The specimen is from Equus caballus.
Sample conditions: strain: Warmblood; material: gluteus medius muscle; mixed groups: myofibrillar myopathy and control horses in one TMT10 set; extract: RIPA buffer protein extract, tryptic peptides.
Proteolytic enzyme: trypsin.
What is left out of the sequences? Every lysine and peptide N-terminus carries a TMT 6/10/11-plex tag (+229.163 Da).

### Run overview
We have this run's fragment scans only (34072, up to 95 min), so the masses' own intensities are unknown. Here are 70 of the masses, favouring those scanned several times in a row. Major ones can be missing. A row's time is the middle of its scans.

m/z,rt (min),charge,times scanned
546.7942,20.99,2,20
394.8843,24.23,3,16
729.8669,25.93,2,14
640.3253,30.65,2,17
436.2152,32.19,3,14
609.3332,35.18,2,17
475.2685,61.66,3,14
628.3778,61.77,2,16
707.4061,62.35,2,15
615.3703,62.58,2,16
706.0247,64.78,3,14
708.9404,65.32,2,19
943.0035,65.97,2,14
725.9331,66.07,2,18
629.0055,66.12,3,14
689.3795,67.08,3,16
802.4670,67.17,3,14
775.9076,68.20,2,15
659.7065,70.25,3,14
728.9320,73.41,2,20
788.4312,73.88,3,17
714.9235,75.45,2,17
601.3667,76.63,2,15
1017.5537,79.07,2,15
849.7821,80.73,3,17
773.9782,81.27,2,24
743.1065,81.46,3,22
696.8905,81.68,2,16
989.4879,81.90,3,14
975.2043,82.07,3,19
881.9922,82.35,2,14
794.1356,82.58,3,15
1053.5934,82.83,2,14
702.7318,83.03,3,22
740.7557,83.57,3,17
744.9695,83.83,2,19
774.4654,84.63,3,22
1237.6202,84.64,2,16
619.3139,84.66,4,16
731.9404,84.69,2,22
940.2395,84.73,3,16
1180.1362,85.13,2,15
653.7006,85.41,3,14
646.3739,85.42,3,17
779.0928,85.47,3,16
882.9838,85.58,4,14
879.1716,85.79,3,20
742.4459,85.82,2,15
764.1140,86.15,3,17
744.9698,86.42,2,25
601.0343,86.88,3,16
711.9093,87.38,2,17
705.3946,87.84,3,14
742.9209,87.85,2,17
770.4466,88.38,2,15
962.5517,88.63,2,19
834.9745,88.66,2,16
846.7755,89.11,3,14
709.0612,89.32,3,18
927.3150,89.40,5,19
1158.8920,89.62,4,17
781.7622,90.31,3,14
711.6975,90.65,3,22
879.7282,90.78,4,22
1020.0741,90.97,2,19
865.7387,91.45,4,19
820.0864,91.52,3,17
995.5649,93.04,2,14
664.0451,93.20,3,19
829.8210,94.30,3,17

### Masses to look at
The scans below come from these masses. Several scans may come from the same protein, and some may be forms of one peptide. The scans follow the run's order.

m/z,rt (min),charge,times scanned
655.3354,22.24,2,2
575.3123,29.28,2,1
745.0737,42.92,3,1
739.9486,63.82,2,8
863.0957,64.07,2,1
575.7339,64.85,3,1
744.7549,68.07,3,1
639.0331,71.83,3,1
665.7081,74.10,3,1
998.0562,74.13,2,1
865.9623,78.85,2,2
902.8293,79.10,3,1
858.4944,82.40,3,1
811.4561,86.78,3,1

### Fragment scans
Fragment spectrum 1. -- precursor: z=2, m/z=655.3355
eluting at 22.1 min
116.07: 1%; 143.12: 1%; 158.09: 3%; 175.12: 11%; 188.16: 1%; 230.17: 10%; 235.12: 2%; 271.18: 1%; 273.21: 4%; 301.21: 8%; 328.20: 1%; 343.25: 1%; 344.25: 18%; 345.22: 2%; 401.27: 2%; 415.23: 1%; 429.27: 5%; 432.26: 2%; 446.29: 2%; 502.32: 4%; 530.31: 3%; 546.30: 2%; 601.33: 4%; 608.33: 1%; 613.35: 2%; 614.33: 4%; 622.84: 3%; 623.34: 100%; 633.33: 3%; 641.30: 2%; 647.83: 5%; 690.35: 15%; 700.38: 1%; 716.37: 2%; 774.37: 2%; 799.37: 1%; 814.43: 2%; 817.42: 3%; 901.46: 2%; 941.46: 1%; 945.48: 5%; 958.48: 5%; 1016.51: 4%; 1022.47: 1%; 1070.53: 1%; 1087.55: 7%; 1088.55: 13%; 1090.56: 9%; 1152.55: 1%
Peak labels:
| m/z | ion |
|---|---|
| 158.09 | y1-NH3 |
| 175.12 | y1 |
| 230.17 | whole tag |
| 271.18 | y2-NH3 |
| 273.21 | a1 |
| 301.21 | b1 |
| 328.20 | y3-NH3 |
| 345.22 | y3 |
| 401.27 | a2 |
| 415.23 | y4-NH3 |
| 429.27 | b2 |
| 432.26 | y4 |
| 502.32 | a3 |
| 530.31 | b3 |
| 546.30 | y5 |
| 613.35 | b4-CH4SO |
| 623.34 | prec-CH4SO^2 |
| 633.33 | y6 |
| 700.38 | b5-CH4SO |
| 716.37 | y7-CH4SO |
| 814.43 | b6-CH4SO |
| 817.42 | y8-CH4SO |
| 901.46 | b7-CH4SO |
| 945.48 | y9-CH4SO |
| 958.48 | b8-CH4SO |
| 1022.47 | b8 |
Ranking:
1. AQTM(ox)SNSGIR - very strong
Source protein: Aminoacyl tRNA synthetase complex interacting multifunctional protein 1 (AIMP1, F7B5V4)

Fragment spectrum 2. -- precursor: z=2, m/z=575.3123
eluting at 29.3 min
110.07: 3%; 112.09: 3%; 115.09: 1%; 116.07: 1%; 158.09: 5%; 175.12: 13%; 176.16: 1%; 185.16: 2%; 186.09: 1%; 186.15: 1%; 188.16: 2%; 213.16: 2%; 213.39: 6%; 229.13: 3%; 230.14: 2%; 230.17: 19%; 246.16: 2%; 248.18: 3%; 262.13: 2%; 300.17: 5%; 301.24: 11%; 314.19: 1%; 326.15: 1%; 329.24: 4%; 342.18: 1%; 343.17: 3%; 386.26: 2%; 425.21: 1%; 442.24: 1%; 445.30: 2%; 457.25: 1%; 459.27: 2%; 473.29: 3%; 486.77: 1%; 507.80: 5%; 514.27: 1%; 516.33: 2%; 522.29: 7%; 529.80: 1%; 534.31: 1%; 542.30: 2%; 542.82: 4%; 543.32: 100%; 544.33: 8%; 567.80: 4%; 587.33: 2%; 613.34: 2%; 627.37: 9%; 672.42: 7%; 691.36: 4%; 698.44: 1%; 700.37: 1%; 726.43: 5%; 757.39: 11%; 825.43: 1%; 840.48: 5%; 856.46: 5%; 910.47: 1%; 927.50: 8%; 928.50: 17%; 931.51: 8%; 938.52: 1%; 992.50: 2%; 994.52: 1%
Peak labels:
| m/z | ion |
|---|---|
| 112.09 | R-NH3 immonium |
| 158.09 | y1-NH3 |
| 175.12 | y1 |
| 229.13 | y2-NH3 |
| 230.14 | y4^2 |
| 230.17 | whole tag |
| 246.16 | y2 |
| 301.24 | a1 |
| 329.24 | b1 |
| 343.17 | y3-NH3 |
| 386.26 | b2 |
| 442.24 | y4-NH3 |
| 445.30 | a3 |
| 459.27 | y4 |
| 473.29 | b3 |
| 516.33 | a4 |
| 542.30 | y5-CH4SO |
| 543.32 | prec-CH4SO^2 |
| 544.33 | b4 |
| 613.34 | y6-CH4SO |
| 627.37 | b5-CH4SO |
| 691.36 | b5 |
| 700.37 | y7-CH4SO |
| 726.43 | b6-CH4SO |
| 757.39 | y8-CH4SO |
| 840.48 | b7-CH4SO |
Ranking:
1. VGSAM(ox)VNAR - very strong
Source protein: Coagulation factor XIII A chain (F13A1, F6UZI2)

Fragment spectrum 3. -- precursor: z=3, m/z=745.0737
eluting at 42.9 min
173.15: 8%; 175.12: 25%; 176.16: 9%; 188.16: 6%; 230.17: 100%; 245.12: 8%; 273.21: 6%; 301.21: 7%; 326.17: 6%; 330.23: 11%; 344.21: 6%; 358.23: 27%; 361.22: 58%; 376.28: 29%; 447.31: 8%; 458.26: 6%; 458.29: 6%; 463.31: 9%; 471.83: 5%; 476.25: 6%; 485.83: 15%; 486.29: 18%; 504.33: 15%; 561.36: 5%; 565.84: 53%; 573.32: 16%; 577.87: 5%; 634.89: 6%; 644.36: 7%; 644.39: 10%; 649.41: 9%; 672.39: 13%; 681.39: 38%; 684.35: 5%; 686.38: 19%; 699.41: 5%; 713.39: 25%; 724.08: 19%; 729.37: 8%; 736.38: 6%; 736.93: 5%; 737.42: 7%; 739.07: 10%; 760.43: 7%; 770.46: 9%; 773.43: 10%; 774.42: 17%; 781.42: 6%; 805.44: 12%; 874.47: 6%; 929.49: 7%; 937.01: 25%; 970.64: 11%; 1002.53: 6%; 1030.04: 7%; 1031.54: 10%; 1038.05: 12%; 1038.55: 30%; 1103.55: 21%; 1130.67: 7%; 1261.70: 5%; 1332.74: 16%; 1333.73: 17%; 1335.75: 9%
Peak labels:
| m/z | ion |
|---|---|
| 175.12 | y1 |
| 230.17 | whole tag |
| 245.12 | y2-NH3 |
| 326.17 | int(PID) |
| 330.23 | a1 |
| 358.23 | b1 |
| 361.22 | y3 |
| 458.29 | a2 |
| 476.25 | y4 |
| 486.29 | b2 |
| 565.84 | y8^2 |
| 573.32 | b3 |
| 644.39 | a4 |
| 672.39 | b4 |
| 686.38 | y6 |
| 739.07 | prec-H2O^3 |
| 773.43 | b5 |
| 774.42 | b11^2 |
| 781.42 | y13^2 |
| 874.47 | y15^2 |
| 929.49 | y16-H2O^2 |
| 937.01 | b14^2 |
| 1103.55 | b9 |
| 1130.67 | y8 |
Ranking:
1. QQSVTGSADSKPIDVSR - very strong
Source protein: Aminoacyl tRNA synthetase complex interacting multifunctional protein 1 (AIMP1, F7B5V4)

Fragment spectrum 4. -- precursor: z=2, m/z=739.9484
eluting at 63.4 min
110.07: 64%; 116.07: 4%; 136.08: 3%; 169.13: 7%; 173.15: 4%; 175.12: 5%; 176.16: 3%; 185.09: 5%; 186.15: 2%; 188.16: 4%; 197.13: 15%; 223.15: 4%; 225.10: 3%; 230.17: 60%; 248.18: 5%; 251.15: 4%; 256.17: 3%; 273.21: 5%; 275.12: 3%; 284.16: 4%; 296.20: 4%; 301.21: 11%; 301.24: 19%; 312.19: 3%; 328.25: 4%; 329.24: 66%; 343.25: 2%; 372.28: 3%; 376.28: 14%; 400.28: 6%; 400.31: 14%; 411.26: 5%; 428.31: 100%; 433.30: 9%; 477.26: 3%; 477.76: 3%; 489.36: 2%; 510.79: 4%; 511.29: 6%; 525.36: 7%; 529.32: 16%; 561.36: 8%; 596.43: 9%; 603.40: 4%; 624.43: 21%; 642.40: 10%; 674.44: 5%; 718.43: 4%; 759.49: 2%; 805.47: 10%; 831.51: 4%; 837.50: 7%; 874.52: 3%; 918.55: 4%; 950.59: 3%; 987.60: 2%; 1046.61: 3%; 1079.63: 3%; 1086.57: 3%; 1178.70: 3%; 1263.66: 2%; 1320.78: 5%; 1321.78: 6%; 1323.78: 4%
Peak labels:
| m/z | ion |
|---|---|
| 136.08 | Y immonium |
| 230.17 | whole tag |
| 273.21 | a1 |
| 301.21 | b1 |
| 372.28 | a2 |
| 376.28 | y1 |
| 400.28 | b2 |
| 433.30 | y2 |
| 529.32 | b3 |
| 561.36 | y3 |
| 642.40 | b4 |
| 674.44 | y4 |
| 805.47 | b5 |
| 837.50 | y5 |
| 918.55 | b6 |
| 950.59 | y6 |
| 1046.61 | b7 |
| 1079.63 | y7 |
| 1178.70 | y8 |
Ranking:
1. AVEIYIQGK - very strong
Source protein: Calcium voltage-gated channel auxiliary subunit alpha2delta 1 (CACNA2D1, A0A3Q2H0H3)

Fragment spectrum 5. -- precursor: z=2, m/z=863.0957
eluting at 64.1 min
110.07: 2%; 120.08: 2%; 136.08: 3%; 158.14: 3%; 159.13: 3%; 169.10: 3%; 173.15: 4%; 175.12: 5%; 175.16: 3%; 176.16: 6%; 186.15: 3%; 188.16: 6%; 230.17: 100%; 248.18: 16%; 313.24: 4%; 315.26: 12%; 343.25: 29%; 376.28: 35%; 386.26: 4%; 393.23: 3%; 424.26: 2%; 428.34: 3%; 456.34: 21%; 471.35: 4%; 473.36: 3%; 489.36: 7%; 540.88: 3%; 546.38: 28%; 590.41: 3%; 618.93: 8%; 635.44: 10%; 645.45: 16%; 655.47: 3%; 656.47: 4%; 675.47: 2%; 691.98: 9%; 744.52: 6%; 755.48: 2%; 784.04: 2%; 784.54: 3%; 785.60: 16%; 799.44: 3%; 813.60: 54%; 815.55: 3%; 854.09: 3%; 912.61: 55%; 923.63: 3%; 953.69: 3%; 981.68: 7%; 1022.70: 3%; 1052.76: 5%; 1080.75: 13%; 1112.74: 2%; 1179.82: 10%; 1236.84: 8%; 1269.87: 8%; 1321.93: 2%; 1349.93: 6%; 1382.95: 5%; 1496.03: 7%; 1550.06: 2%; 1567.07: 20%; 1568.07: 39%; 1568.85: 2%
Peak labels:
| m/z | ion |
|---|---|
| 169.10 | int(PA) |
| 230.17 | whole tag |
| 315.26 | a1 |
| 343.25 | b1 |
| 376.28 | y1 |
| 424.26 | int(PAVVG) |
| 428.34 | a2 |
| 456.34 | b2 |
| 471.35 | y2-H2O |
| 489.36 | y2 |
| 540.88 | b6^2 |
| 546.38 | y3 |
| 590.41 | b7^2 |
| 618.93 | b8^2 |
| 635.44 | y8^2 |
| 645.45 | y4 |
| 675.47 | b9^2 |
| 691.98 | y9^2 |
| 744.52 | y5 |
| 785.60 | a3 |
| 813.60 | b3 |
| 815.55 | y6 |
| 854.09 | prec-H2O^2 |
| 912.61 | y7 |
| 953.69 | a5 |
| 981.68 | b5 |
| 1052.76 | a6 |
| 1080.75 | b6 |
| 1179.82 | b7 |
| 1236.84 | b8 |
| 1269.87 | y8 |
| 1321.93 | a9 |
| 1349.93 | b9 |
| 1382.95 | y9 |
Ranking:
1. LLKPAVVGIK - very strong
Source protein: Calcium voltage-gated channel auxiliary subunit alpha2delta 1 (CACNA2D1, A0A3Q2H0H3)

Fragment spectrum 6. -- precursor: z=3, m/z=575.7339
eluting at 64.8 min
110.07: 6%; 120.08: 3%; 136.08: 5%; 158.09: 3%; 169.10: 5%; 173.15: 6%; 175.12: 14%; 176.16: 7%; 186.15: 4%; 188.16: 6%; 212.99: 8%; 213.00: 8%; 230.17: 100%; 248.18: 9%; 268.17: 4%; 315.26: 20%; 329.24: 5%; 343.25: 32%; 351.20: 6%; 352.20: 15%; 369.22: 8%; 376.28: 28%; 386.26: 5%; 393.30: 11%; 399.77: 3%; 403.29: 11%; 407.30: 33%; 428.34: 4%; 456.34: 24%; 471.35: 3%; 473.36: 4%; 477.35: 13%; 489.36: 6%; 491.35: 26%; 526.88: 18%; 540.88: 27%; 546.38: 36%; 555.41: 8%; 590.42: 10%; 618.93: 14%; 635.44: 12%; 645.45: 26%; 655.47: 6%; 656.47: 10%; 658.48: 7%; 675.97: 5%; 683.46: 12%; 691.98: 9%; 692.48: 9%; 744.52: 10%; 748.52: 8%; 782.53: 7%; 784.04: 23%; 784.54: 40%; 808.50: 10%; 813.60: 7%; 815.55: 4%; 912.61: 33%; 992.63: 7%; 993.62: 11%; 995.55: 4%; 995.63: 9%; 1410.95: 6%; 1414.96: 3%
The same neutral mass as scan 5, at another charge. Recurring here: that scan's y2, y3, y4, y5, y6, y7, y8^2 and y9^2.
Peak labels:
| m/z | ion |
|---|---|
| 169.10 | int(PA) |
| 230.17 | whole tag |
| 268.17 | int(PAV) |
| 315.26 | a1 |
| 343.25 | b1 |
| 376.28 | y1 |
| 407.30 | b3^2 |
| 428.34 | a2 |
| 456.34 | b2 |
| 471.35 | y2-H2O |
| 489.36 | y2 |
| 491.35 | b5^2 |
| 540.88 | b6^2 |
| 546.38 | y3 |
| 590.42 | b7^2 |
| 618.93 | b8^2 |
| 635.44 | y8^2 |
| 645.45 | y4 |
| 683.46 | y9-NH3^2 |
| 691.98 | y9^2 |
| 692.48 | y9^2 13C |
| 744.52 | y5 |
| 813.60 | b3 |
| 815.55 | y6 |
| 912.61 | y7 |
Ranking:
1. LLKPAVVGIK - very strong
Source protein: Calcium voltage-gated channel auxiliary subunit alpha2delta 1 (CACNA2D1, A0A3Q2H0H3)

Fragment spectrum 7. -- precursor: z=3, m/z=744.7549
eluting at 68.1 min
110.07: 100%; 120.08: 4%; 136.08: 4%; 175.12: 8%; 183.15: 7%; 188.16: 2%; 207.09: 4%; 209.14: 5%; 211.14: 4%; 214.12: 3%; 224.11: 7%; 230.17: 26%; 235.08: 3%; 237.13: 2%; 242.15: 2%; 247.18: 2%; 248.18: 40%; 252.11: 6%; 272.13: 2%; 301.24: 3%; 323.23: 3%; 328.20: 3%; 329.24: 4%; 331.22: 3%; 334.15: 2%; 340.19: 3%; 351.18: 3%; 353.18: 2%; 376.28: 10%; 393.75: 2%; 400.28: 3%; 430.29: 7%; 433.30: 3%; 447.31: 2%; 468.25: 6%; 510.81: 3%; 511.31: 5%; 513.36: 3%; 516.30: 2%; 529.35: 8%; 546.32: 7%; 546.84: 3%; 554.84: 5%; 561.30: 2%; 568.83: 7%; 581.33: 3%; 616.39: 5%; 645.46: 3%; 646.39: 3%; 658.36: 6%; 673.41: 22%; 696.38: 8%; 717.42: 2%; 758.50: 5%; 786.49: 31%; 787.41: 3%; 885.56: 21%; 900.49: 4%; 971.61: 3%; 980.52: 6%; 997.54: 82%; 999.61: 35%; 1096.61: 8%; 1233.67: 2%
Peak labels:
| m/z | ion |
|---|---|
| 110.07 | H immonium |
| 175.12 | y1 |
| 183.15 | int(PL-CO) |
| 209.14 | int(HV-CO) |
| 211.14 | int(PL) |
| 214.12 | int(VN) |
| 224.11 | int(NH-CO) |
| 230.17 | whole tag |
| 237.13 | int(HV) |
| 242.15 | int(QL) |
| 252.11 | int(NH) |
| 272.13 | y2-NH3 |
| 331.22 | b1 |
| 340.19 | int(PLE) |
| 351.18 | int(VNH) |
| 430.29 | b2 |
| 468.25 | int(PLEQ) |
| 529.35 | b3 |
| 568.83 | b9^2 |
| 581.33 | int(PLEQL) |
| 616.39 | b4 |
| 658.36 | y5 |
| 673.41 | b5 |
| 758.50 | a6 |
| 786.49 | b6 |
| 787.41 | y6 |
| 885.56 | b7 |
| 900.49 | y7 |
| 971.61 | a8 |
| 980.52 | y8-NH3 |
| 997.54 | y8 |
| 999.61 | b8 |
| 1096.61 | y9 |
| 1233.67 | y10 |
Ranking:
1. TVVSGLVNHVPLEQLQNR - very strong
Source protein: Aminoacyl tRNA synthetase complex interacting multifunctional protein 1 (AIMP1, F7B5V4)

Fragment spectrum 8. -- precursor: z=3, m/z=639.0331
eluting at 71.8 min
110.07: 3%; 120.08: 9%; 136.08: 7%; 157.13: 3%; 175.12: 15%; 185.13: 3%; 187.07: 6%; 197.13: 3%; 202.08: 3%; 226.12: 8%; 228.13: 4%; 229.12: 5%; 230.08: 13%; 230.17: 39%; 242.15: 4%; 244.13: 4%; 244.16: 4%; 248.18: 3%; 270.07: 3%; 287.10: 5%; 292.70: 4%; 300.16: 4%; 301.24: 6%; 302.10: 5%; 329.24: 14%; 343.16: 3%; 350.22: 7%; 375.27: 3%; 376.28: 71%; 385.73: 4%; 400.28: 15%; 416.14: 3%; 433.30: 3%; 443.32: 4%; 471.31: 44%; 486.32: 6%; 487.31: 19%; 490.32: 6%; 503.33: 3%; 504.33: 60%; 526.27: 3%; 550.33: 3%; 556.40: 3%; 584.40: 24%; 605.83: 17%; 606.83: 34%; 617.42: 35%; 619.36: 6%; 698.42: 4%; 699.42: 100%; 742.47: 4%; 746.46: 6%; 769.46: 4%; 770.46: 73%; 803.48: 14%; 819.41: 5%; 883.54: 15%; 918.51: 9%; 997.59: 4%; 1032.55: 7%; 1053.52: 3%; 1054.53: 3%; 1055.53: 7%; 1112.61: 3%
Peak labels:
| m/z | ion |
|---|---|
| 157.13 | int(AI-CO) |
| 185.13 | int(AI) |
| 187.07 | int(DA) |
| 202.08 | int(ND-CO) |
| 228.13 | int(LN) |
| 229.12 | int(ID) |
| 230.08 | int(ND) |
| 230.17 | whole tag |
| 242.15 | int(LQ) |
| 244.16 | y2-NH3^2 |
| 287.10 | int(NDG) |
| 300.16 | int(AID) |
| 301.24 | a1 |
| 302.10 | int(DGE) |
| 329.24 | b1 |
| 343.16 | int(LND) |
| 376.28 | y1 |
| 400.28 | b2 |
| 416.14 | int(NDGE) |
| 443.32 | a3 |
| 471.31 | b3 |
| 486.32 | y2-H2O |
| 487.31 | y2-NH3 |
| 504.33 | y2 |
| 556.40 | a4 |
| 584.40 | b4 |
| 617.42 | y3 |
| 699.42 | b5 |
| 742.47 | a6 |
| 746.46 | y4 |
| 770.46 | b6 |
| 803.48 | y5 |
| 883.54 | b7 |
| 918.51 | y6 |
| 997.59 | b8 |
| 1032.55 | y7 |
| 1112.61 | b9 |
Ranking:
1. VAAIDALNDGELQK - very strong
Source protein: Hsc70-interacting protein-like protein (A0A3Q2HLY5)

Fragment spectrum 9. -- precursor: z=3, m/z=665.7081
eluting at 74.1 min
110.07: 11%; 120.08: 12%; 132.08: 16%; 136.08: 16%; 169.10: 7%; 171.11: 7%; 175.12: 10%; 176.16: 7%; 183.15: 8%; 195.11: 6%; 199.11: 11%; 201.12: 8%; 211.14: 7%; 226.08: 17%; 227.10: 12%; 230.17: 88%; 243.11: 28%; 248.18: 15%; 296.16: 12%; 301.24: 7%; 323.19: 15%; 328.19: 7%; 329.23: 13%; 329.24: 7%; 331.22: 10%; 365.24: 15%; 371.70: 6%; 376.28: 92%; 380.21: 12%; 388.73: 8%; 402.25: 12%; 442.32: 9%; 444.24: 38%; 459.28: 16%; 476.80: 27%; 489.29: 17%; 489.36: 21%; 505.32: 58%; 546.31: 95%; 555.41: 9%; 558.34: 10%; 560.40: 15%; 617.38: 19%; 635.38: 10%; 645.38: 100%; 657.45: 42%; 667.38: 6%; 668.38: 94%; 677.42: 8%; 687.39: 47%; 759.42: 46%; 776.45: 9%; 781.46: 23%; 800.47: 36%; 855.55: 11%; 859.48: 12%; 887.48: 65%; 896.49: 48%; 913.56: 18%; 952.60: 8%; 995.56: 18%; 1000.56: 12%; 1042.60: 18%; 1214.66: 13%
Peak labels:
| m/z | ion |
|---|---|
| 136.08 | Y immonium |
| 230.17 | whole tag |
| 243.11 | int(NQ) |
| 328.19 | int(LVD) |
| 331.22 | b1 |
| 376.28 | y1 |
| 402.25 | b2 |
| 489.29 | b3 |
| 505.32 | y2 |
| 546.31 | b4 |
| 617.38 | a5 |
| 645.38 | b5 |
| 668.38 | y3 |
| 759.42 | b6 |
| 781.46 | y4 |
| 859.48 | a7 |
| 887.48 | b7 |
| 896.49 | y5 |
| 995.56 | y6 |
| 1000.56 | b8 |
| 1214.66 | b10 |
Ranking:
1. TASGVNQLVDIYEK - very strong
Source protein: Calcium voltage-gated channel auxiliary subunit alpha2delta 1 (CACNA2D1, A0A3Q2H0H3)
Likely co-fragmented peptide: TQVELLEPPTPALK [z=3] - b2 459.28, y2 489.36, b3 558.34, y3 560.40, y4 657.45, b4 687.39, b5 800.47, y6 855.55, b6 913.56, y7 952.60, b7 1042.60

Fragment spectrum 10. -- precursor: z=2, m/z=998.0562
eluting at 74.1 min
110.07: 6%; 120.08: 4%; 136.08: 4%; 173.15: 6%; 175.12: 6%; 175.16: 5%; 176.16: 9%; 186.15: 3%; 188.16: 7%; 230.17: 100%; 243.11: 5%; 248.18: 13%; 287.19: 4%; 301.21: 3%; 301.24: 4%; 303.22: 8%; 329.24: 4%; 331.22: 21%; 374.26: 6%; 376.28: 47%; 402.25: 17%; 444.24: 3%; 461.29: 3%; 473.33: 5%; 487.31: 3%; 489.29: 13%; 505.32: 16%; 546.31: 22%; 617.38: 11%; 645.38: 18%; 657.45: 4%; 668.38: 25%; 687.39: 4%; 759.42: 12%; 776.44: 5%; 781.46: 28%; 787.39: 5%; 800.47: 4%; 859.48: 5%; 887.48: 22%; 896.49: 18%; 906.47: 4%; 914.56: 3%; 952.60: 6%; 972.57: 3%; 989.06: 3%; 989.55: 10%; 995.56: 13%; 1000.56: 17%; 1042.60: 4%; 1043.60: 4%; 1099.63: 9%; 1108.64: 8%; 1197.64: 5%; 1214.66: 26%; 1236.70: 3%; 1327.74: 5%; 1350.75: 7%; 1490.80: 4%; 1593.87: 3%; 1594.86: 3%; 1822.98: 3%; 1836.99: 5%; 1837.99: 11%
The same neutral mass as scan 9, in a different charge state and at about the same time. Shared peaks include that scan's b8, b10, y1, y2, y3, y4, y5 and y6.
Peak labels:
| m/z | ion |
|---|---|
| 136.08 | Y immonium |
| 230.17 | whole tag |
| 243.11 | int(NQ) |
| 303.22 | a1 |
| 331.22 | b1 |
| 374.26 | a2 |
| 376.28 | y1 |
| 402.25 | b2 |
| 461.29 | a3 |
| 487.31 | y2-H2O |
| 489.29 | b3 |
| 505.32 | y2 |
| 546.31 | b4 |
| 617.38 | a5 |
| 645.38 | b5 |
| 668.38 | y3 |
| 759.42 | b6 |
| 781.46 | y4 |
| 859.48 | a7 |
| 887.48 | b7 |
| 896.49 | y5 |
| 972.57 | a8 |
| 989.06 | prec-H2O^2 |
| 989.55 | prec-NH3^2 |
| 995.56 | y6 |
| 1000.56 | b8 |
| 1099.63 | b9 |
| 1108.64 | y7 |
| 1197.64 | b10-NH3 |
| 1214.66 | b10 |
| 1236.70 | y8 |
| 1327.74 | b11 |
| 1350.75 | y9 |
| 1490.80 | b12 |
| 1593.87 | y12 |
| 1594.86 | y12 13C |
Ranking:
1. TASGVNQLVDIYEK - very strong
Source protein: Calcium voltage-gated channel auxiliary subunit alpha2delta 1 (CACNA2D1, A0A3Q2H0H3)
Likely co-fragmented peptide: TQVELLEPPTPALK [z=2] - y4 657.45, b4 687.39, b5 800.47, y7 952.60, b7 1042.60

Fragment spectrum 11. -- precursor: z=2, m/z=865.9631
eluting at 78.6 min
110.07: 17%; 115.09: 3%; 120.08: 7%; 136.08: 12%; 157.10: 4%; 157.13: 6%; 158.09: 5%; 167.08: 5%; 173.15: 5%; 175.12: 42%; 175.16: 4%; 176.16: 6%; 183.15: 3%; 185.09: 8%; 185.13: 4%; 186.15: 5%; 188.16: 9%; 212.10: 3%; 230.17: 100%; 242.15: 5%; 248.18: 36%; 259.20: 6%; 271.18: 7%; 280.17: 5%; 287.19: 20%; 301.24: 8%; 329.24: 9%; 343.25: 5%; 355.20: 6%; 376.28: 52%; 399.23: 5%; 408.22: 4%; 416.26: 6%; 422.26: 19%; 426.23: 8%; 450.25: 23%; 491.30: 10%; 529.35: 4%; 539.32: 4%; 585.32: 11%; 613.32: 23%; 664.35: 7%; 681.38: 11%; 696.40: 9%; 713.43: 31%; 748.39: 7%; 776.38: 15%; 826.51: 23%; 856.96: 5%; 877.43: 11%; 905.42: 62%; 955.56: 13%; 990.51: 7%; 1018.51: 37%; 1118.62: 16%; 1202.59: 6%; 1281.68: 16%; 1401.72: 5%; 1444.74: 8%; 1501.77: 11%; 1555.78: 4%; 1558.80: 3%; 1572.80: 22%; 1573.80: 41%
Peak labels:
| m/z | ion |
|---|---|
| 136.08 | Y immonium |
| 157.10 | int(PS-CO) |
| 157.13 | int(AI-CO) |
| 158.09 | y1-NH3 |
| 167.08 | int(PS-H2O) |
| 175.12 | y1 |
| 185.09 | int(PS) |
| 185.13 | int(AI) |
| 230.17 | whole tag |
| 242.15 | int(IGA) |
| 259.20 | a1 |
| 271.18 | y2-NH3 |
| 287.19 | b1 |
| 355.20 | int(PSIG) |
| 399.23 | y4-NH3 |
| 416.26 | y4 |
| 422.26 | a2 |
| 426.23 | int(PSIGA) |
| 450.25 | b2 |
| 529.35 | y5 |
| 539.32 | int(PSIGAI) |
| 585.32 | a3 |
| 613.32 | b3 |
| 696.40 | y7-NH3 |
| 713.43 | y7 |
| 748.39 | a4 |
| 776.38 | b4 |
| 826.51 | y8 |
| 856.96 | prec-H2O^2 |
| 877.43 | a5 |
| 905.42 | b5 |
| 955.56 | y9 |
| 990.51 | a6 |
| 1018.51 | b6 |
| 1118.62 | y10 |
| 1202.59 | b8 |
| 1281.68 | y11 |
| 1444.74 | y12 |
Ranking:
1. GYYYEIPSIGAIR - very strong
Source protein: Calcium voltage-gated channel auxiliary subunit alpha2delta 1 (CACNA2D1, A0A3Q2H0H3)

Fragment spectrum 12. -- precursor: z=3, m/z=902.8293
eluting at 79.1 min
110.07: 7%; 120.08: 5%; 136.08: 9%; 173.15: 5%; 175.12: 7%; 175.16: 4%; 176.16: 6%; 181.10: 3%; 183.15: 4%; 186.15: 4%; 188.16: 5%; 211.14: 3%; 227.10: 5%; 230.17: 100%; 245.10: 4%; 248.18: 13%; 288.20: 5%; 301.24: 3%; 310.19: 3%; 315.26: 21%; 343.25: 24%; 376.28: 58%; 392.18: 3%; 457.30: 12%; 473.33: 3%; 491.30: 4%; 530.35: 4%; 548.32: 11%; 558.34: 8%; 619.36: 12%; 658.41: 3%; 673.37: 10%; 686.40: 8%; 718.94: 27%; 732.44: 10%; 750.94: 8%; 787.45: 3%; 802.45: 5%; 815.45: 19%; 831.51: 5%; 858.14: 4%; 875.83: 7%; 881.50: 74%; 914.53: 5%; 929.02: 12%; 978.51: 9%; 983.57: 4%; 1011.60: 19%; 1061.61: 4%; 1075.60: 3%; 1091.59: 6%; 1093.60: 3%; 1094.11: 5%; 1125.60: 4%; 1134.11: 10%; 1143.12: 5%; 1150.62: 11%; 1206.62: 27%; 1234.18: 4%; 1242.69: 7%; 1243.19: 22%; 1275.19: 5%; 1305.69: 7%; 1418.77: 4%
Peak labels:
| m/z | ion |
|---|---|
| 136.08 | Y immonium |
| 230.17 | whole tag |
| 310.19 | y4^2 |
| 315.26 | a1 |
| 343.25 | b1 |
| 376.28 | y1 |
| 392.18 | int(YLD) |
| 457.30 | b2 |
| 491.30 | y2 |
| 530.35 | a3 |
| 548.32 | y3 |
| 558.34 | b3 |
| 619.36 | y4 |
| 658.41 | a4 |
| 686.40 | b4 |
| 718.94 | y12-CH4SO^2 |
| 732.44 | y5 |
| 750.94 | y12^2 |
| 787.45 | a5 |
| 815.45 | b5 |
| 831.51 | y6 |
| 881.50 | prec-CH4SO^3 |
| 978.51 | b6 |
| 1011.60 | y8-CH4SO |
| 1075.60 | y8 |
| 1091.59 | b7 |
| 1093.60 | y18-CH4SO^2 |
| 1094.11 | y18-CH4SO^2 13C |
| 1125.60 | y18^2 |
| 1206.62 | b8 |
| 1305.69 | b9 |
| 1418.77 | b10 |
Ranking:
1. INTQEYLDVLGRPM(ox)VLAGDK - very strong
Source protein: Calcium voltage-gated channel auxiliary subunit alpha2delta 1 (CACNA2D1, A0A3Q2H0H3)

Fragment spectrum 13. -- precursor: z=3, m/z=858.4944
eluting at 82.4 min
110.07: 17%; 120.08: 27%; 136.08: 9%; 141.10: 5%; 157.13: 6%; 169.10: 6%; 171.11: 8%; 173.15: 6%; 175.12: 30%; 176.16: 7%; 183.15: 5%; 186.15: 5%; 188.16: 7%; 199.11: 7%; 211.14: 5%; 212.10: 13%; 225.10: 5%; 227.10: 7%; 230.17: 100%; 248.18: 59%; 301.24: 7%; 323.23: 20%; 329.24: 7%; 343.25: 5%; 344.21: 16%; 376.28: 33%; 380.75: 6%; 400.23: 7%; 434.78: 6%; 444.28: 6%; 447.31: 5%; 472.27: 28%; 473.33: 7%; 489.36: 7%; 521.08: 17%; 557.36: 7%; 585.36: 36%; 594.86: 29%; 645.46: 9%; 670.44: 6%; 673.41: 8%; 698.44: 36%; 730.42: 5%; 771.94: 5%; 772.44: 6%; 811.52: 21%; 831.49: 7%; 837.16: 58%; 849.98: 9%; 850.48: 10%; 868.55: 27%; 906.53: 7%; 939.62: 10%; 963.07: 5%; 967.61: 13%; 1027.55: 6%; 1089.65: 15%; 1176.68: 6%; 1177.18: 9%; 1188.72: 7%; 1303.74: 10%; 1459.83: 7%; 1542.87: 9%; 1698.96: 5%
Peak labels:
| m/z | ion |
|---|---|
| 175.12 | y1 |
| 230.17 | whole tag |
| 323.23 | y3^2 |
| 344.21 | b1 |
| 380.75 | y4^2 |
| 444.28 | a2 |
| 472.27 | b2 |
| 557.36 | a3 |
| 585.36 | b3 |
| 594.86 | y8^2 |
| 645.46 | y3 |
| 670.44 | a4 |
| 698.44 | b4 |
| 730.42 | y11^2 |
| 811.52 | b5 |
| 837.16 | prec-CH4SO^3 |
| 868.55 | b6 |
| 939.62 | a7 |
| 967.61 | b7 |
| 1089.65 | y7 |
| 1188.72 | y8 |
| 1303.74 | y9 |
| 1459.83 | y11 |
| 1542.87 | y12-CH4SO |
| 1698.96 | y14-CH4SO |
Ranking:
1. NQLILGVM(ox)GVDVSLEDIKR - very strong
Source protein: Calcium voltage-gated channel auxiliary subunit alpha2delta 1 (CACNA2D1, A0A3Q2H0H3)

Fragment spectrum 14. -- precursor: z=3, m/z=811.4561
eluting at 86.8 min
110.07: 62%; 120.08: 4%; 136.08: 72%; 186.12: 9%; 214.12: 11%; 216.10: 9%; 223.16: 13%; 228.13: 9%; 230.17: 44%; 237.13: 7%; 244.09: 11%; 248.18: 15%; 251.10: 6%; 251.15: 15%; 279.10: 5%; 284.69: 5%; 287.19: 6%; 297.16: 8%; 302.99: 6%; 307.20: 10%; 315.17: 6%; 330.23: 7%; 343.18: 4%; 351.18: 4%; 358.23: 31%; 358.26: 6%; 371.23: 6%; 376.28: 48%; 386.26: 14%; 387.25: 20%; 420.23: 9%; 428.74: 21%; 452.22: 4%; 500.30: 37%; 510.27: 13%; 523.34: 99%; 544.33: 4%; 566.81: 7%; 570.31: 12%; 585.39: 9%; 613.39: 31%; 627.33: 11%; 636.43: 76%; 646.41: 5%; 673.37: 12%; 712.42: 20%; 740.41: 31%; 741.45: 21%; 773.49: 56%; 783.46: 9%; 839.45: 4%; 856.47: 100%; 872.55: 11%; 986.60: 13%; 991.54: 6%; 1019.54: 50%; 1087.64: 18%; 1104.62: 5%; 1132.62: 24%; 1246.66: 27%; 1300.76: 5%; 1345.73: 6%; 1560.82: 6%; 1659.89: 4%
Peak labels:
| m/z | ion |
|---|---|
| 110.07 | H immonium |
| 120.08 | F immonium |
| 136.08 | Y immonium |
| 186.12 | int(VN-CO) |
| 214.12 | int(VN) |
| 216.10 | int(TN) |
| 223.16 | int(HL-CO) |
| 228.13 | int(NL) |
| 230.17 | whole tag |
| 237.13 | int(VH) |
| 244.09 | int(QD) |
| 251.10 | int(DY-CO) |
| 251.15 | int(HL) |
| 279.10 | int(DY) |
| 287.19 | b1 |
| 297.16 | int(NVT-H2O) |
| 315.17 | int(NVT) |
| 351.18 | int(NVH) |
| 358.26 | a2 |
| 376.28 | y1 |
| 386.26 | b2 |
| 387.25 | y4^2 |
| 452.22 | int(TNVH) |
| 500.30 | b3 |
| 523.34 | y2 |
| 544.33 | y7^2 |
| 585.39 | a4 |
| 613.39 | b4 |
| 636.43 | y3 |
| 741.45 | b5 |
| 773.49 | y4 |
| 839.45 | b6-NH3 |
| 856.47 | b6 |
| 872.55 | y5 |
| 986.60 | y6 |
| 991.54 | a7 |
| 1019.54 | b7 |
| 1087.64 | y7 |
| 1104.62 | a8 |
| 1132.62 | b8 |
| 1246.66 | b9 |
| 1300.76 | y9 |
| 1345.73 | b10 |
| 1560.82 | b12 |
| 1659.89 | b13 |
Ranking:
1. GVNLQDYLNVTNVHLFK - very strong
Source protein: Coagulation factor XIII A chain (F13A1, F6UZI2)

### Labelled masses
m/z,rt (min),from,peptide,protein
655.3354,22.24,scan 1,AQTM(ox)SNSGIR,AIMP1
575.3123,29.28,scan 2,VGSAM(ox)VNAR,F13A1
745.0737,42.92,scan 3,QQSVTGSADSKPIDVSR,AIMP1
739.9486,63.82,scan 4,AVEIYIQGK,CACNA2D1
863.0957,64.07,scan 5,LLKPAVVGIK,CACNA2D1
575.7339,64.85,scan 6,LLKPAVVGIK,CACNA2D1
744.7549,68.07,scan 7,TVVSGLVNHVPLEQLQNR,AIMP1
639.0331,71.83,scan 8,VAAIDALNDGELQK,Hsc70-interacting protein-like protein (A0A3Q2HLY5)
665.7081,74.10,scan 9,TASGVNQLVDIYEK,CACNA2D1
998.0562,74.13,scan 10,TASGVNQLVDIYEK,CACNA2D1
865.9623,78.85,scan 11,GYYYEIPSIGAIR,CACNA2D1
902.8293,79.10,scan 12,INTQEYLDVLGRPM(ox)VLAGDK,CACNA2D1
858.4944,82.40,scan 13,NQLILGVM(ox)GVDVSLEDIKR,CACNA2D1
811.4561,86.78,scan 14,GVNLQDYLNVTNVHLFK,F13A1

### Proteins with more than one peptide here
- Scans 1, 3 and 7: 3 peptides of Aminoacyl tRNA synthetase complex interacting multifunctional protein 1 (AIMP1, F7B5V4). These scans cover residues 156-172, 206-223 and 321-330 of its 330 residues.
- Scans 2 and 14: 2 peptides of Coagulation factor XIII A chain (F13A1, F6UZI2). These scans cover residues 39-55 and 262-270 of its 732 residues.
- Scans 4, 5, 6, 9, 10, 11, 12 and 13: 6 peptides of Calcium voltage-gated channel auxiliary subunit alpha2delta 1 (CACNA2D1, A0A3Q2H0H3). These scans cover residues 50-63, 408-440, 481-499 and 797-815 of its 1103 residues.